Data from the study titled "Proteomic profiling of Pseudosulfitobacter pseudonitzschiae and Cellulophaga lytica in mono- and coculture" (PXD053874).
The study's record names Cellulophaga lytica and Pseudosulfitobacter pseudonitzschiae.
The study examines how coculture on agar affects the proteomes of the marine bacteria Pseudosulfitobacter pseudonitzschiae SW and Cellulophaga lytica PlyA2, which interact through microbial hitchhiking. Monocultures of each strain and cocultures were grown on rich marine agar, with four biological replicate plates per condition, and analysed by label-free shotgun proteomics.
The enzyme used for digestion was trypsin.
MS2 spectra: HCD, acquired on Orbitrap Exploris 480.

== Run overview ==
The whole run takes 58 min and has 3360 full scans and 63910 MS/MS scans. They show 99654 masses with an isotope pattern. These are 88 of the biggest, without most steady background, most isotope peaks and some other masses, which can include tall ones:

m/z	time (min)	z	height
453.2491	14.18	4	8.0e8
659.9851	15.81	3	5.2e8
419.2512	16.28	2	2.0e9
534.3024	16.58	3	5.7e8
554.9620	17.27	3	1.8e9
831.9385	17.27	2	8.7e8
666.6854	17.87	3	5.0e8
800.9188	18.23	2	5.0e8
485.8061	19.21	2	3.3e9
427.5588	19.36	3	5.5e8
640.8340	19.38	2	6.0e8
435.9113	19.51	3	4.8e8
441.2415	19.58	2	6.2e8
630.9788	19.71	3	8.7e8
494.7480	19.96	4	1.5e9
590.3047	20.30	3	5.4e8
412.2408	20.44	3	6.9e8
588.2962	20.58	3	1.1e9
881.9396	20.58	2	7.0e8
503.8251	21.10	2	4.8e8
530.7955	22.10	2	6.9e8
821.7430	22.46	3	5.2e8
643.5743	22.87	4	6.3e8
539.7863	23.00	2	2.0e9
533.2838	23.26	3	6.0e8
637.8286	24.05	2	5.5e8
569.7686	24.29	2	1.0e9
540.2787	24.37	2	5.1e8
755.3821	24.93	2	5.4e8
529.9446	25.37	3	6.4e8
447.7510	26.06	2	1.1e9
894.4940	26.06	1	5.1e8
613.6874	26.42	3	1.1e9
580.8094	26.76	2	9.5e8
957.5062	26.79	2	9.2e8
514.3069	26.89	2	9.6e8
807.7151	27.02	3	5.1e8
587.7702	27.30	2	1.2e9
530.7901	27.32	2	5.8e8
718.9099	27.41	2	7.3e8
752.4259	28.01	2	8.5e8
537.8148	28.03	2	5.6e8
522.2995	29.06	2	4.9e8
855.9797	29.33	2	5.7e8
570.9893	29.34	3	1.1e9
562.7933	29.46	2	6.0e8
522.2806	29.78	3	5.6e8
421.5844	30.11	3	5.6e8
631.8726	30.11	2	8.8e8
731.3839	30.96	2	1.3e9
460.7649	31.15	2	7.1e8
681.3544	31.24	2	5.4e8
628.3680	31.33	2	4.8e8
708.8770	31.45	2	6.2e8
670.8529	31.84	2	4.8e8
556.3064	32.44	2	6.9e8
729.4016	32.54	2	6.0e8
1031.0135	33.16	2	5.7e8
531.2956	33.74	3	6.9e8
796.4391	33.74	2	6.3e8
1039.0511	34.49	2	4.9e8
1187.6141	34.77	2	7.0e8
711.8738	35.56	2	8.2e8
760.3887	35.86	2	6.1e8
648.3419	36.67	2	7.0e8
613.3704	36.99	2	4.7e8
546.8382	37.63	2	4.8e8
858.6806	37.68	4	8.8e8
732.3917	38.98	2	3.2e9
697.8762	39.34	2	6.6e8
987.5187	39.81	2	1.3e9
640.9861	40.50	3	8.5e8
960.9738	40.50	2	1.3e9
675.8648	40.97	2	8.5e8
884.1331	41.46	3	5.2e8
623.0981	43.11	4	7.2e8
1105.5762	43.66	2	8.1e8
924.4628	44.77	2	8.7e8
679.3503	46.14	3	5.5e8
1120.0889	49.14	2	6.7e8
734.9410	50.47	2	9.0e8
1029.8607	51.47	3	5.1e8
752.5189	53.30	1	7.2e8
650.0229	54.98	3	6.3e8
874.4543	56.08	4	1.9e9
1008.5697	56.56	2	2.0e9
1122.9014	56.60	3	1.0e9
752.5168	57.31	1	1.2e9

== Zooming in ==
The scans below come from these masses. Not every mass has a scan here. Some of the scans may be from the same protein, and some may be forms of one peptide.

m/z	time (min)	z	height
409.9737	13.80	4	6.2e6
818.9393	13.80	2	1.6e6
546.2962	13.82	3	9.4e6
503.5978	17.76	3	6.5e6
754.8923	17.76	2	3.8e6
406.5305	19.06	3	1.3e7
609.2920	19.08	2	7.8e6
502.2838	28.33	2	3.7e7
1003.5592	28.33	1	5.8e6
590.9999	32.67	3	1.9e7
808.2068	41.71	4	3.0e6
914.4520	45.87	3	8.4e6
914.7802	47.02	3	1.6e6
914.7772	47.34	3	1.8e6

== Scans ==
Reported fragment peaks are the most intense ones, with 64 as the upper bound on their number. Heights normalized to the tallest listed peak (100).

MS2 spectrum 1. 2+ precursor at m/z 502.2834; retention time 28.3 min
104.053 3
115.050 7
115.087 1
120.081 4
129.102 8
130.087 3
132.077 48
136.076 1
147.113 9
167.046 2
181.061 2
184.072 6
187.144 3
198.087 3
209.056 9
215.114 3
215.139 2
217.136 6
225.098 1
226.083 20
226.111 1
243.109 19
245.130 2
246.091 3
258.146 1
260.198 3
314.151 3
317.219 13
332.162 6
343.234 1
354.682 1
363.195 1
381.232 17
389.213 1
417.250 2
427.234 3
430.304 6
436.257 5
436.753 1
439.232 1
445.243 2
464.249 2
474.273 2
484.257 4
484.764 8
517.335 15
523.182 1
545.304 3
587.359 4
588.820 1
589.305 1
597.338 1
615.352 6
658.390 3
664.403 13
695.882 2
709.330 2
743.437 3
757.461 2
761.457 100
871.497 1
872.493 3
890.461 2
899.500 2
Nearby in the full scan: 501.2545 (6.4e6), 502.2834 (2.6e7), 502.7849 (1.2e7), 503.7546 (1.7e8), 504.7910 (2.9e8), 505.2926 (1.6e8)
Peak annotations: 147.113 -> y1 +K, 260.198 -> y2 +I, 317.219 -> y3 +G, 430.304 -> y4 +I, 517.335 -> y5 +S, 664.403 -> y6 +F, 761.457 -> y7 +P, 381.232 -> y7++, 243.109 -> b2 +NQ, 129.102 -> y1-H2O, 130.087 -> y1-NH3, 871.497 -> y8-H2O, 872.493 -> y8-NH3, 436.257 -> y8-H2O++, 225.098 -> b2-H2O, 226.083 -> b2-NH3, 215.114 -> a2, 217.136 -> internal PF-CO, 245.130 -> internal PF, 258.146 -> internal SIG, 314.151 -> internal PFS-H2O, 332.162 -> internal PFS, 445.243 -> internal PFSI, 615.352 -> internal PFSIGI, 120.081 -> immonium F
Peptide: NQPFSIGIK
Probability correct: 0.99
From: Cytochrome c domain-containing protein (Celly_0453, F0R9G6)

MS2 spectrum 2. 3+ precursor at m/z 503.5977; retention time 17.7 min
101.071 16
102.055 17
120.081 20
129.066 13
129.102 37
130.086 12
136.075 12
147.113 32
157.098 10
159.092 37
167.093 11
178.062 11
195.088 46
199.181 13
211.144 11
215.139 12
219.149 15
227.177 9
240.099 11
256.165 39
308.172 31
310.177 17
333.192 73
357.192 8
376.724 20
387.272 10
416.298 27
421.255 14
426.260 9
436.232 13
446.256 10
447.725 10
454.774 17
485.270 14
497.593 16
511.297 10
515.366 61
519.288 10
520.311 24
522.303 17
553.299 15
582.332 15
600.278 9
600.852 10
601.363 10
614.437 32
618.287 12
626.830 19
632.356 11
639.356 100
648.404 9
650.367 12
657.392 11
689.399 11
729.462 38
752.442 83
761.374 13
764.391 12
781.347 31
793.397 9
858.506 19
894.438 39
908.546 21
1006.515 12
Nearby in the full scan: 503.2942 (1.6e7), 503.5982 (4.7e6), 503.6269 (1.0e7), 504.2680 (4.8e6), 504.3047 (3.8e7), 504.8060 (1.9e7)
Peak annotations: 147.113 -> y1 +K, 310.177 -> y2 +Y, 520.311 -> y4 +PI, 648.404 -> y5 +K, 446.256 -> y7++ +NE, 1006.515 -> y8 +D, 553.299 -> y9++ +V, 626.830 -> y10++ +F, 618.287 -> b5, 129.102 -> y1-H2O, 130.086 -> y1-NH3, 240.099 -> b2-NH3, 600.278 -> b5-H2O, 101.071 -> a1, 497.593 -> precursor-H2O+++, 102.055 -> immonium E, 120.081 -> immonium F, 136.075 -> immonium Y
Peptide: QQFVDNEKPIYK
Probability correct: 0.99
From: Cytochrome c domain-containing protein (Celly_0453, F0R9G6)
Another precursor seems to contribute: GHILTQEDVVIRK (3+), giving 195.088 -> b2, 308.172 -> b3, 416.298 -> y3, 421.255 -> b4, 515.366 -> y4, 522.303 -> b5, 614.437 -> y5, 729.462 -> y6, 858.506 -> y7

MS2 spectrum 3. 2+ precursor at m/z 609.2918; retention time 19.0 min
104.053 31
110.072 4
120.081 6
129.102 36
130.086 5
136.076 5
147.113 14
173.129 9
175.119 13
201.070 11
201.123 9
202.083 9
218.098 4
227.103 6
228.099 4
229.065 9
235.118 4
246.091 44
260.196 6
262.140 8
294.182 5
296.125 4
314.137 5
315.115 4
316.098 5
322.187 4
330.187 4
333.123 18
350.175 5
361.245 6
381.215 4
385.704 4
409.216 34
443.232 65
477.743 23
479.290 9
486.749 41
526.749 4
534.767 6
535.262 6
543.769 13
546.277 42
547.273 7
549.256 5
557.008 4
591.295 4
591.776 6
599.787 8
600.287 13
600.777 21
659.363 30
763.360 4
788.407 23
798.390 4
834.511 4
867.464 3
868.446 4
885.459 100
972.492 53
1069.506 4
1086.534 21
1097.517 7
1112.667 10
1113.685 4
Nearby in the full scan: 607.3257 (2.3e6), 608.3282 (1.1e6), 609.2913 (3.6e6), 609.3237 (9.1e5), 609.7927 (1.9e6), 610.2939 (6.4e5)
Peak annotations: 175.119 -> y1 +R, 322.187 -> y2 +F, 409.216 -> y3 +S, 546.277 -> y4 +H, 659.363 -> y5 +L, 330.187 -> y5++, 788.407 -> y6 +E, 885.459 -> y7 +P, 443.232 -> y7++, 972.492 -> y8 +S, 486.749 -> y8++, 1086.534 -> y9 +N, 543.769 -> y9++, 246.091 -> b2 +MN, 333.123 -> b3 +S, 385.704 -> y6-H2O++, 477.743 -> y8-H2O++, 1069.506 -> y9-NH3, 534.767 -> y9-H2O++, 535.262 -> y9-NH3++, 229.065 -> b2-NH3, 315.115 -> b3-H2O, 316.098 -> b3-NH3, 218.098 -> a2, 600.287 -> precursor-H2O++, 600.777 -> precursor-NH3++, 202.083 -> internal NS, 227.103 -> internal PE, 296.125 -> internal SPE-H2O, 314.137 -> internal SPE, 104.053 -> immonium M, 110.072 -> immonium H, 120.081 -> immonium F
Peptide: MNSPELHSFR
Probability correct: 0.99
From: Cytochrome c domain-containing protein (Celly_0453, F0R9G6)

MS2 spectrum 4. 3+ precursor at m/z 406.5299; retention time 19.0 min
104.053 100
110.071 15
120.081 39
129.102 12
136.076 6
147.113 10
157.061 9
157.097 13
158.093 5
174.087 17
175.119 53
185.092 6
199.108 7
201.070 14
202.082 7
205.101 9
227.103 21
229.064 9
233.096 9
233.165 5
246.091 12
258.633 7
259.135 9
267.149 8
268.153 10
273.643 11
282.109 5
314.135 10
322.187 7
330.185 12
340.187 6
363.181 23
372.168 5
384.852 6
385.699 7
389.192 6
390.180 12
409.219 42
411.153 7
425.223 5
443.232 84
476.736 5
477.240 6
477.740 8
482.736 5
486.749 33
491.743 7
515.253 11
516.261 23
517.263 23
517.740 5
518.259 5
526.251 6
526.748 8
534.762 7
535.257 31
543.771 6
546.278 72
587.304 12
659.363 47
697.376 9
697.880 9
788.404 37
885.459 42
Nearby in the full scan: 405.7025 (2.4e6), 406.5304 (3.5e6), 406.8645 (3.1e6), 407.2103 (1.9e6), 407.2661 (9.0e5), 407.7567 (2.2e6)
The same neutral mass as scan 3, at another charge and at about the same time. The peaks in common include that scan's y4, y5, y5++, y6, y7, y7++, y8++ and y9++.
Peak annotations: 175.119 -> y1 +R, 322.187 -> y2 +F, 409.219 -> y3 +S, 546.278 -> y4 +H, 273.643 -> y4++, 659.363 -> y5 +L, 330.185 -> y5++, 788.404 -> y6 +E, 885.459 -> y7 +P, 443.232 -> y7++, 486.749 -> y8++ +S, 543.771 -> y9++ +N, 246.091 -> b2 +MN, 158.093 -> y1-NH3, 385.699 -> y6-H2O++, 477.740 -> y8-H2O++, 534.762 -> y9-H2O++, 535.257 -> y9-NH3++, 229.064 -> b2-NH3, 157.097 -> internal SP-CO, 174.087 -> internal NS-CO, 185.092 -> internal SP, 199.108 -> internal PE-CO, 202.082 -> internal NS, 227.103 -> internal PE, 314.135 -> internal SPE, 340.187 -> internal PEL, 372.168 -> internal HSF, 104.053 -> immonium M, 110.071 -> immonium H, 120.081 -> immonium F
Peptide: MNSPELHSFR
Probability correct: 0.99
From: Cytochrome c domain-containing protein (Celly_0453, F0R9G6)

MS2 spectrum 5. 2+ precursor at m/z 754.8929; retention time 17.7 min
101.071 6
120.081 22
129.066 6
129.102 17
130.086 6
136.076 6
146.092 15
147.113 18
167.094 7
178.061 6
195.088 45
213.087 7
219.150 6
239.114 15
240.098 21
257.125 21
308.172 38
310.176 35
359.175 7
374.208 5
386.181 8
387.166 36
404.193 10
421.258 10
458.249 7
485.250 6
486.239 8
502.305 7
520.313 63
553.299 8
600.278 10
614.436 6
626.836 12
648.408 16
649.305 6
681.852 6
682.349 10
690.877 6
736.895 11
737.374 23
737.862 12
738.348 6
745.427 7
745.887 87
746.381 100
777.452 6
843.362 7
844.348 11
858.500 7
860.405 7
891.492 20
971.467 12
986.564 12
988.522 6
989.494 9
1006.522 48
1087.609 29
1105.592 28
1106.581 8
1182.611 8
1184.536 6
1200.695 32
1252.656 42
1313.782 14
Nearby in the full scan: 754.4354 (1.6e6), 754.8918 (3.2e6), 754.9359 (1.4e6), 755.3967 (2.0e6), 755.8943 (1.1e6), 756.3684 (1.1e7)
Same neutral mass as scan 2, at another charge and at about the same time. Shared peaks include scan 2's y1, y2, y4, y5, y8, y9++ and y10++.
Peak annotations: 147.113 -> y1 +K, 310.176 -> y2 +Y, 520.313 -> y4 +PI, 648.408 -> y5 +K, 777.452 -> y6 +E, 891.492 -> y7 +N, 1006.522 -> y8 +D, 1105.592 -> y9 +V, 553.299 -> y9++, 1252.656 -> y10 +F, 626.836 -> y10++, 257.125 -> b2 +QQ, 404.193 -> b3 +F, 129.102 -> y1-H2O, 130.086 -> y1-NH3, 502.305 -> y4-H2O, 989.494 -> y8-NH3, 681.852 -> y11-H2O++, 682.349 -> y11-NH3++, 239.114 -> b2-H2O, 240.098 -> b2-NH3, 386.181 -> b3-H2O, 387.166 -> b3-NH3, 485.250 -> b4-H2O, 486.239 -> b4-NH3, 600.278 -> b5-H2O, 843.362 -> b7-H2O, 844.348 -> b7-NH3, 971.467 -> b8-H2O, 101.071 -> a1, 745.887 -> precursor-H2O++, 746.381 -> precursor-NH3++, 374.208 -> internal PIY, 120.081 -> immonium F, 136.076 -> immonium Y
Peptide: QQFVDNEKPIYK
Probability correct: 0.99
From: Cytochrome c domain-containing protein (Celly_0453, F0R9G6)

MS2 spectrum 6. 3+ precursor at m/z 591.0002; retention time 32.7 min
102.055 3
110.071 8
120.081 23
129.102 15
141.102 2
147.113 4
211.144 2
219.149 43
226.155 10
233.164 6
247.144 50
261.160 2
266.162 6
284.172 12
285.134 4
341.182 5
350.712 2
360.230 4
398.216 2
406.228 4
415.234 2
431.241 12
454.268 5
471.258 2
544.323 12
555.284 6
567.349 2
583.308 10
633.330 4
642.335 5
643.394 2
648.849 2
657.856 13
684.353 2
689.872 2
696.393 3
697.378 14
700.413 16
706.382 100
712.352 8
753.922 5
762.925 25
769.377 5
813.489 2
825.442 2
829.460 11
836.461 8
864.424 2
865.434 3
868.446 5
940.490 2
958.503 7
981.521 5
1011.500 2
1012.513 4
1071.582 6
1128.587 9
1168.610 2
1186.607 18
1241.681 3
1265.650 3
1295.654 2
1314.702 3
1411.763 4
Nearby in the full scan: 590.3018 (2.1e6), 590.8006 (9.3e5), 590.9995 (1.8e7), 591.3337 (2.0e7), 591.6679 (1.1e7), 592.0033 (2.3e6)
Peak annotations: 147.113 -> y1 +K, 284.172 -> y2 +H, 431.241 -> y3 +F, 544.323 -> y4 +I, 643.394 -> y5 +V, 829.460 -> y7 +EG, 415.234 -> y7++, 958.503 -> y8 +E, 1186.607 -> y10 +DL, 1314.702 -> y11 +K, 657.856 -> y11++, 1411.763 -> y12 +P, 706.382 -> y12++, 471.258 -> y12+++, 762.925 -> y13++ +I, 836.461 -> y14++ +F, 247.144 -> b2 +VF, 360.230 -> b3 +I, 700.413 -> b6 +PKD, 813.489 -> b7 +L, 1071.582 -> b9 +EE, 1128.587 -> b10 +G, 129.102 -> y1-H2O, 266.162 -> y2-H2O, 406.228 -> y7-H2O++, 940.490 -> y8-H2O, 1168.610 -> y10-H2O, 648.849 -> y11-H2O++, 697.378 -> y12-H2O++, 753.922 -> y13-H2O++, 219.149 -> a2, 211.144 -> internal IP, 226.155 -> internal PK, 233.164 -> internal FI-CO, 261.160 -> internal FI, 285.134 -> internal FH, 341.182 -> internal PKD, 398.216 -> internal IFH, 454.268 -> internal IPKD, 583.308 -> internal PKDLE, 712.352 -> internal PKDLEE, 102.055 -> immonium E, 110.071 -> immonium H, 120.081 -> immonium F
Peptide: VFIPKDLEEGVIFHK
Probability correct: 0.99
From: Cytochrome c domain-containing protein (Celly_0453, F0R9G6)

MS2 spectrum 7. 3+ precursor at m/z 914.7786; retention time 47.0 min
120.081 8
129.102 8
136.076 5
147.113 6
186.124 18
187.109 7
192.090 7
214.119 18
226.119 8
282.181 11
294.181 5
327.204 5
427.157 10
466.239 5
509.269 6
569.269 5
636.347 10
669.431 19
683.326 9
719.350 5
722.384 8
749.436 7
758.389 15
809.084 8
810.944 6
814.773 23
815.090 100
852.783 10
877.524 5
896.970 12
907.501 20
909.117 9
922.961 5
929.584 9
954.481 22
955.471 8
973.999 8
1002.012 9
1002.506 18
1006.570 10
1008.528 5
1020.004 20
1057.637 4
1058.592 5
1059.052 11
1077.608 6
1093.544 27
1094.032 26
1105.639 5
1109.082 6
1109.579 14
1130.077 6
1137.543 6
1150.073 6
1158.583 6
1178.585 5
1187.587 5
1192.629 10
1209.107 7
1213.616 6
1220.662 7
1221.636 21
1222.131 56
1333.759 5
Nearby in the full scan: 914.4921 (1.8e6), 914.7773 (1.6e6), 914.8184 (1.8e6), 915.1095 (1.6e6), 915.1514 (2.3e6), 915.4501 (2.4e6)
Peak annotations: 466.239 -> y3 +YQR, 636.347 -> y5 +GI, 749.436 -> y6 +I, 877.524 -> y7 +K, 1105.639 -> y9 +LD, 1220.662 -> y10 +D, 1333.759 -> y11 +L, 810.944 -> y13++ +TW, 896.970 -> y15++ +GD, 954.481 -> y16++ +N[+0.9840], 1020.004 -> y17++ +M, 1093.544 -> y18++ +F, 1150.073 -> y19++ +L, 1178.585 -> y20++ +G, 427.157 -> b6-NH3, 909.117 -> precursor-NH3+++, 120.081 -> immonium F, 136.076 -> immonium Y
Peptide: GASGNGLFMN[+0.9840]GDTWLDLDKIGIYQR
Probability correct: 0.98
From: Cytochrome c domain-containing protein (Celly_0453, F0R9G6)

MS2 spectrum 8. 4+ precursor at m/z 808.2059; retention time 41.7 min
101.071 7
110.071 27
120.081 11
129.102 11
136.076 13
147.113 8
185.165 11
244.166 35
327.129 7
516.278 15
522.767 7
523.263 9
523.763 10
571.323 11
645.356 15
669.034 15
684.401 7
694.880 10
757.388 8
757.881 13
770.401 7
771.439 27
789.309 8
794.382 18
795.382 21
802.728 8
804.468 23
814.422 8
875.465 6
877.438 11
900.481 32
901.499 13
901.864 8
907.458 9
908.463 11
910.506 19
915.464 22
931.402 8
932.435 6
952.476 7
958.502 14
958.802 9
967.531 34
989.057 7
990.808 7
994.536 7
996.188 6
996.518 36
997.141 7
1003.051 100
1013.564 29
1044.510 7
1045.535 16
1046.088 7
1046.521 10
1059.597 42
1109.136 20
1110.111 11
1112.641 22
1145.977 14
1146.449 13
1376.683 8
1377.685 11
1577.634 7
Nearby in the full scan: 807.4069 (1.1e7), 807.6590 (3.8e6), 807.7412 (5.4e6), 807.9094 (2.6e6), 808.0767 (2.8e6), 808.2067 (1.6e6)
Peak annotations: 147.113 -> y1 +K, 244.166 -> y2 +P, 571.323 -> y5 +NNV, 684.401 -> y6 +L, 771.439 -> y7 +S, 900.481 -> y8 +E, 1013.564 -> y9 +I, 1112.641 -> y10 +V, 804.468 -> b14++, 910.506 -> b16++ +PD, 967.531 -> b17++ +N, 645.356 -> b17+++, 1003.051 -> b18++ +A, 669.034 -> b18+++, 1059.597 -> b19++ +I, 1109.136 -> b20++ +V, 129.102 -> y1-H2O, 901.499 -> b16-H2O++, 994.536 -> b18-NH3++, 327.129 -> internal PDN, 110.071 -> immonium H, 136.076 -> immonium Y
Peptide: IKNNKLEALLAHVYPDNAIVIESLNNVPK
Probability correct: 0.90
From: Cytochrome c domain-containing protein (Celly_0453, F0R9G6)

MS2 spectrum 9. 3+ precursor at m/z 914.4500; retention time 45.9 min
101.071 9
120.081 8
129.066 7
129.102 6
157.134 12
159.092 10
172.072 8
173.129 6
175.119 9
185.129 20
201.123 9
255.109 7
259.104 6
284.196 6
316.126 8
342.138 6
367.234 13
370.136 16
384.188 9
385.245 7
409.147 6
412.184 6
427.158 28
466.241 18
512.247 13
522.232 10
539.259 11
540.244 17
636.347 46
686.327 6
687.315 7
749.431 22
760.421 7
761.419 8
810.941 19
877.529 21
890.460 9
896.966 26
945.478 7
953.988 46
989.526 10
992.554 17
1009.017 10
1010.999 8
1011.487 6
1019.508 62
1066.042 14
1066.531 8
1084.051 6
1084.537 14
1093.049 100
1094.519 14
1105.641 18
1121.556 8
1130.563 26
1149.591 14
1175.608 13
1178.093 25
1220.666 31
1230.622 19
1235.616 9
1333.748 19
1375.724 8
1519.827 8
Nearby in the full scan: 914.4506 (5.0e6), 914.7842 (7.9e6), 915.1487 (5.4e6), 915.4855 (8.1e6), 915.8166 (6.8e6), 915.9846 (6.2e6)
Against scan 7, this peptide measures about 0.99 Da lighter. Recurring here: that scan's y5, y6, y7, y9, y10, y11, y13++ and y15++. Moved by the same mass, divided by the ion's charge: scan 7's y16++ to 953.988, y17++ to 1019.508, y18++ to 1093.049, y19++ to 1149.591, y20++ to 1178.093.
Peak annotations: 175.119 -> y1 +R, 466.241 -> y3 +YQ, 636.347 -> y5 +GI, 749.431 -> y6 +I, 877.529 -> y7 +K, 992.554 -> y8 +D, 1105.641 -> y9 +L, 1220.666 -> y10 +D, 1333.748 -> y11 +L, 1519.827 -> y12 +W, 760.421 -> y12++, 810.941 -> y13++ +T, 896.966 -> y15++ +GD, 953.988 -> y16++ +N, 1019.508 -> y17++ +M, 1093.049 -> y18++ +F, 1149.591 -> y19++ +L, 1178.093 -> y20++ +G, 129.066 -> b2 +GA, 945.478 -> y16-NH3++, 1010.999 -> y17-NH3++, 1084.537 -> y18-NH3++, 255.109 -> b4-H2O, 370.136 -> b5-NH3, 427.158 -> b6-NH3, 539.259 -> b7-H2O, 540.244 -> b7-NH3, 686.327 -> b8-H2O, 687.315 -> b8-NH3, 101.071 -> a2, 172.072 -> internal GN, 259.104 -> internal SGN, 284.196 -> internal IGI, 316.126 -> internal SGNG, 120.081 -> immonium F, 159.092 -> immonium W
Peptide: GASGNGLFMNGDTWLDLDKIGIYQR
Probability correct: 0.99
From: Cytochrome c domain-containing protein (Celly_0453, F0R9G6)

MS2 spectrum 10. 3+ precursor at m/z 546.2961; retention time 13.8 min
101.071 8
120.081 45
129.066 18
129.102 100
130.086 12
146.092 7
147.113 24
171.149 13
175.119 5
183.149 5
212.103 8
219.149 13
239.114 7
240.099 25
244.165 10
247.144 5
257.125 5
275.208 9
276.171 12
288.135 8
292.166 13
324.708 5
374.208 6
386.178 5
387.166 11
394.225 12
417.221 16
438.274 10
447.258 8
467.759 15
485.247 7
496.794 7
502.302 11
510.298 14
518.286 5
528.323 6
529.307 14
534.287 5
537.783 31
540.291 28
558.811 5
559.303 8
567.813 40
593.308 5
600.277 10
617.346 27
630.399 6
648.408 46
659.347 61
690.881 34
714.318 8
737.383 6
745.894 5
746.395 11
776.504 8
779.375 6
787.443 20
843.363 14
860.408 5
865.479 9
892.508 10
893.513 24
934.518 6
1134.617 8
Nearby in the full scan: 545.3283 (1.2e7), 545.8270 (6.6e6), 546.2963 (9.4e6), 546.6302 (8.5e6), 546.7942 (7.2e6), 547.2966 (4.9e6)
Relative to scan 2, this peptide measures about 128.10 Da heavier. Recurring here: that scan's y1. Moved by the same mass, divided by the ion's charge: scan 2's y2 to 438.274 (y3 here), y4 to 648.408 (y5 here), y5 to 776.504 (y6 here), y7++ to 510.298 (y8++ here), y8 to 1134.617 (y9 here).
Peak annotations: 147.113 -> y1 +K, 275.208 -> y2 +K, 438.274 -> y3 +Y, 648.408 -> y5 +PI, 324.708 -> y5++, 776.504 -> y6 +K, 510.298 -> y8++ +NE, 1134.617 -> y9 +D, 567.813 -> y9++, 617.346 -> y10++ +V, 690.881 -> y11++ +F, 257.125 -> b2 +QQ, 745.894 -> b12++, 129.102 -> y1-H2O, 130.086 -> y1-NH3, 558.811 -> y9-H2O++, 559.303 -> y9-NH3++, 746.395 -> y12-NH3++, 239.114 -> b2-H2O, 240.099 -> b2-NH3, 387.166 -> b3-NH3, 485.247 -> b4-H2O, 600.277 -> b5-H2O, 714.318 -> b6-H2O, 843.363 -> b7-H2O, 101.071 -> a1, 540.291 -> precursor-H2O+++, 219.149 -> internal FV-CO, 247.144 -> internal FV, 292.166 -> internal YK, 374.208 -> internal PIY, 502.302 -> internal KPIY, 120.081 -> immonium F
Peptide: QQFVDNEKPIYKK
Probability correct: 0.99
From: Cytochrome c domain-containing protein (Celly_0453, F0R9G6)

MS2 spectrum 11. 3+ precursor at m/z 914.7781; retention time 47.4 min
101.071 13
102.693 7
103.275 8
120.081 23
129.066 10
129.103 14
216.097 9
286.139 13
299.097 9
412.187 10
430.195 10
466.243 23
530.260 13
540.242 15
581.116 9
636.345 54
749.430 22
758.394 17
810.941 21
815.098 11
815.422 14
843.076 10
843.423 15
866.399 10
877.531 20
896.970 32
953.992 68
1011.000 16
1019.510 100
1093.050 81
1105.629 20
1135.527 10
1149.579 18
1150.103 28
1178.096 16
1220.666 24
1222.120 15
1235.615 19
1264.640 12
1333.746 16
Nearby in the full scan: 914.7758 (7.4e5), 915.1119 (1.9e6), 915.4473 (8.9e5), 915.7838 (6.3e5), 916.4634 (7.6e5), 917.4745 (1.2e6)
Same precursor as scan 7 and at about the same time. A modification may sit on another residue here, which would move the fragments between the two sites. The peaks in common include that scan's y5, y6, y7, y9, y10, y11, y13++ and y15++.
Peak annotations: 466.243 -> y3 +YQR, 636.345 -> y5 +GI, 749.430 -> y6 +I, 877.531 -> y7 +K, 1105.629 -> y9 +LD, 1220.666 -> y10 +D, 1333.746 -> y11 +L, 810.941 -> y13++ +TW, 896.970 -> y15++ +GD, 953.992 -> y16++ +N, 1019.510 -> y17++ +M, 1093.050 -> y18++ +F, 1149.579 -> y19++ +L, 1178.096 -> y20++ +G, 1235.615 -> y21++ +N[+0.9840], 129.066 -> b2 +GA, 216.097 -> b3 +S, 1011.000 -> y17-NH3++, 540.242 -> b7-H2O, 101.071 -> a2, 286.139 -> internal N[+0.9840]GL, 120.081 -> immonium F
Peptide: GASGN[+0.9840]GLFMNGDTWLDLDKIGIYQR
Probability correct: 0.90
From: Cytochrome c domain-containing protein (Celly_0453, F0R9G6)

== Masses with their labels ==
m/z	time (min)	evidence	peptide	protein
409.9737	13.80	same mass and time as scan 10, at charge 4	QQFVDNEKPIYKK	Cytochrome c domain-containing protein (F0R9G6)
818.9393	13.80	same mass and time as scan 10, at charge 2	QQFVDNEKPIYKK	Cytochrome c domain-containing protein (F0R9G6)
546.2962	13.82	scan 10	QQFVDNEKPIYKK	Cytochrome c domain-containing protein (F0R9G6)
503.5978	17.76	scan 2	QQFVDNEKPIYK	Cytochrome c domain-containing protein (F0R9G6)
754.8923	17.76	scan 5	QQFVDNEKPIYK	Cytochrome c domain-containing protein (F0R9G6)
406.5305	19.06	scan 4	MNSPELHSFR	Cytochrome c domain-containing protein (F0R9G6)
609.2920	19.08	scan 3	MNSPELHSFR	Cytochrome c domain-containing protein (F0R9G6)
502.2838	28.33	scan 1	NQPFSIGIK	Cytochrome c domain-containing protein (F0R9G6)
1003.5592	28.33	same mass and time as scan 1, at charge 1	NQPFSIGIK	Cytochrome c domain-containing protein (F0R9G6)
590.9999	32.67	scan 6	VFIPKDLEEGVIFHK	Cytochrome c domain-containing protein (F0R9G6)
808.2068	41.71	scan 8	IKNNKLEALLAHVYPDNAIVIESLNNVPK	Cytochrome c domain-containing protein (F0R9G6)
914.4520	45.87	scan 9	GASGNGLFMNGDTWLDLDKIGIYQR	Cytochrome c domain-containing protein (F0R9G6)
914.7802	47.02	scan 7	GASGNGLFMN[+0.9840]GDTWLDLDKIGIYQR	Cytochrome c domain-containing protein (F0R9G6)
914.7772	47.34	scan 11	GASGN[+0.9840]GLFMNGDTWLDLDKIGIYQR	Cytochrome c domain-containing protein (F0R9G6)

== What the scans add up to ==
- Scans 1, 2, 3, 4, 5, 6, 7, 8, 9, 10 and 11: 7 peptides of Cytochrome c domain-containing protein (Celly_0453, F0R9G6). These scans cover residues 472-543 and 549-577 of its 1084 residues.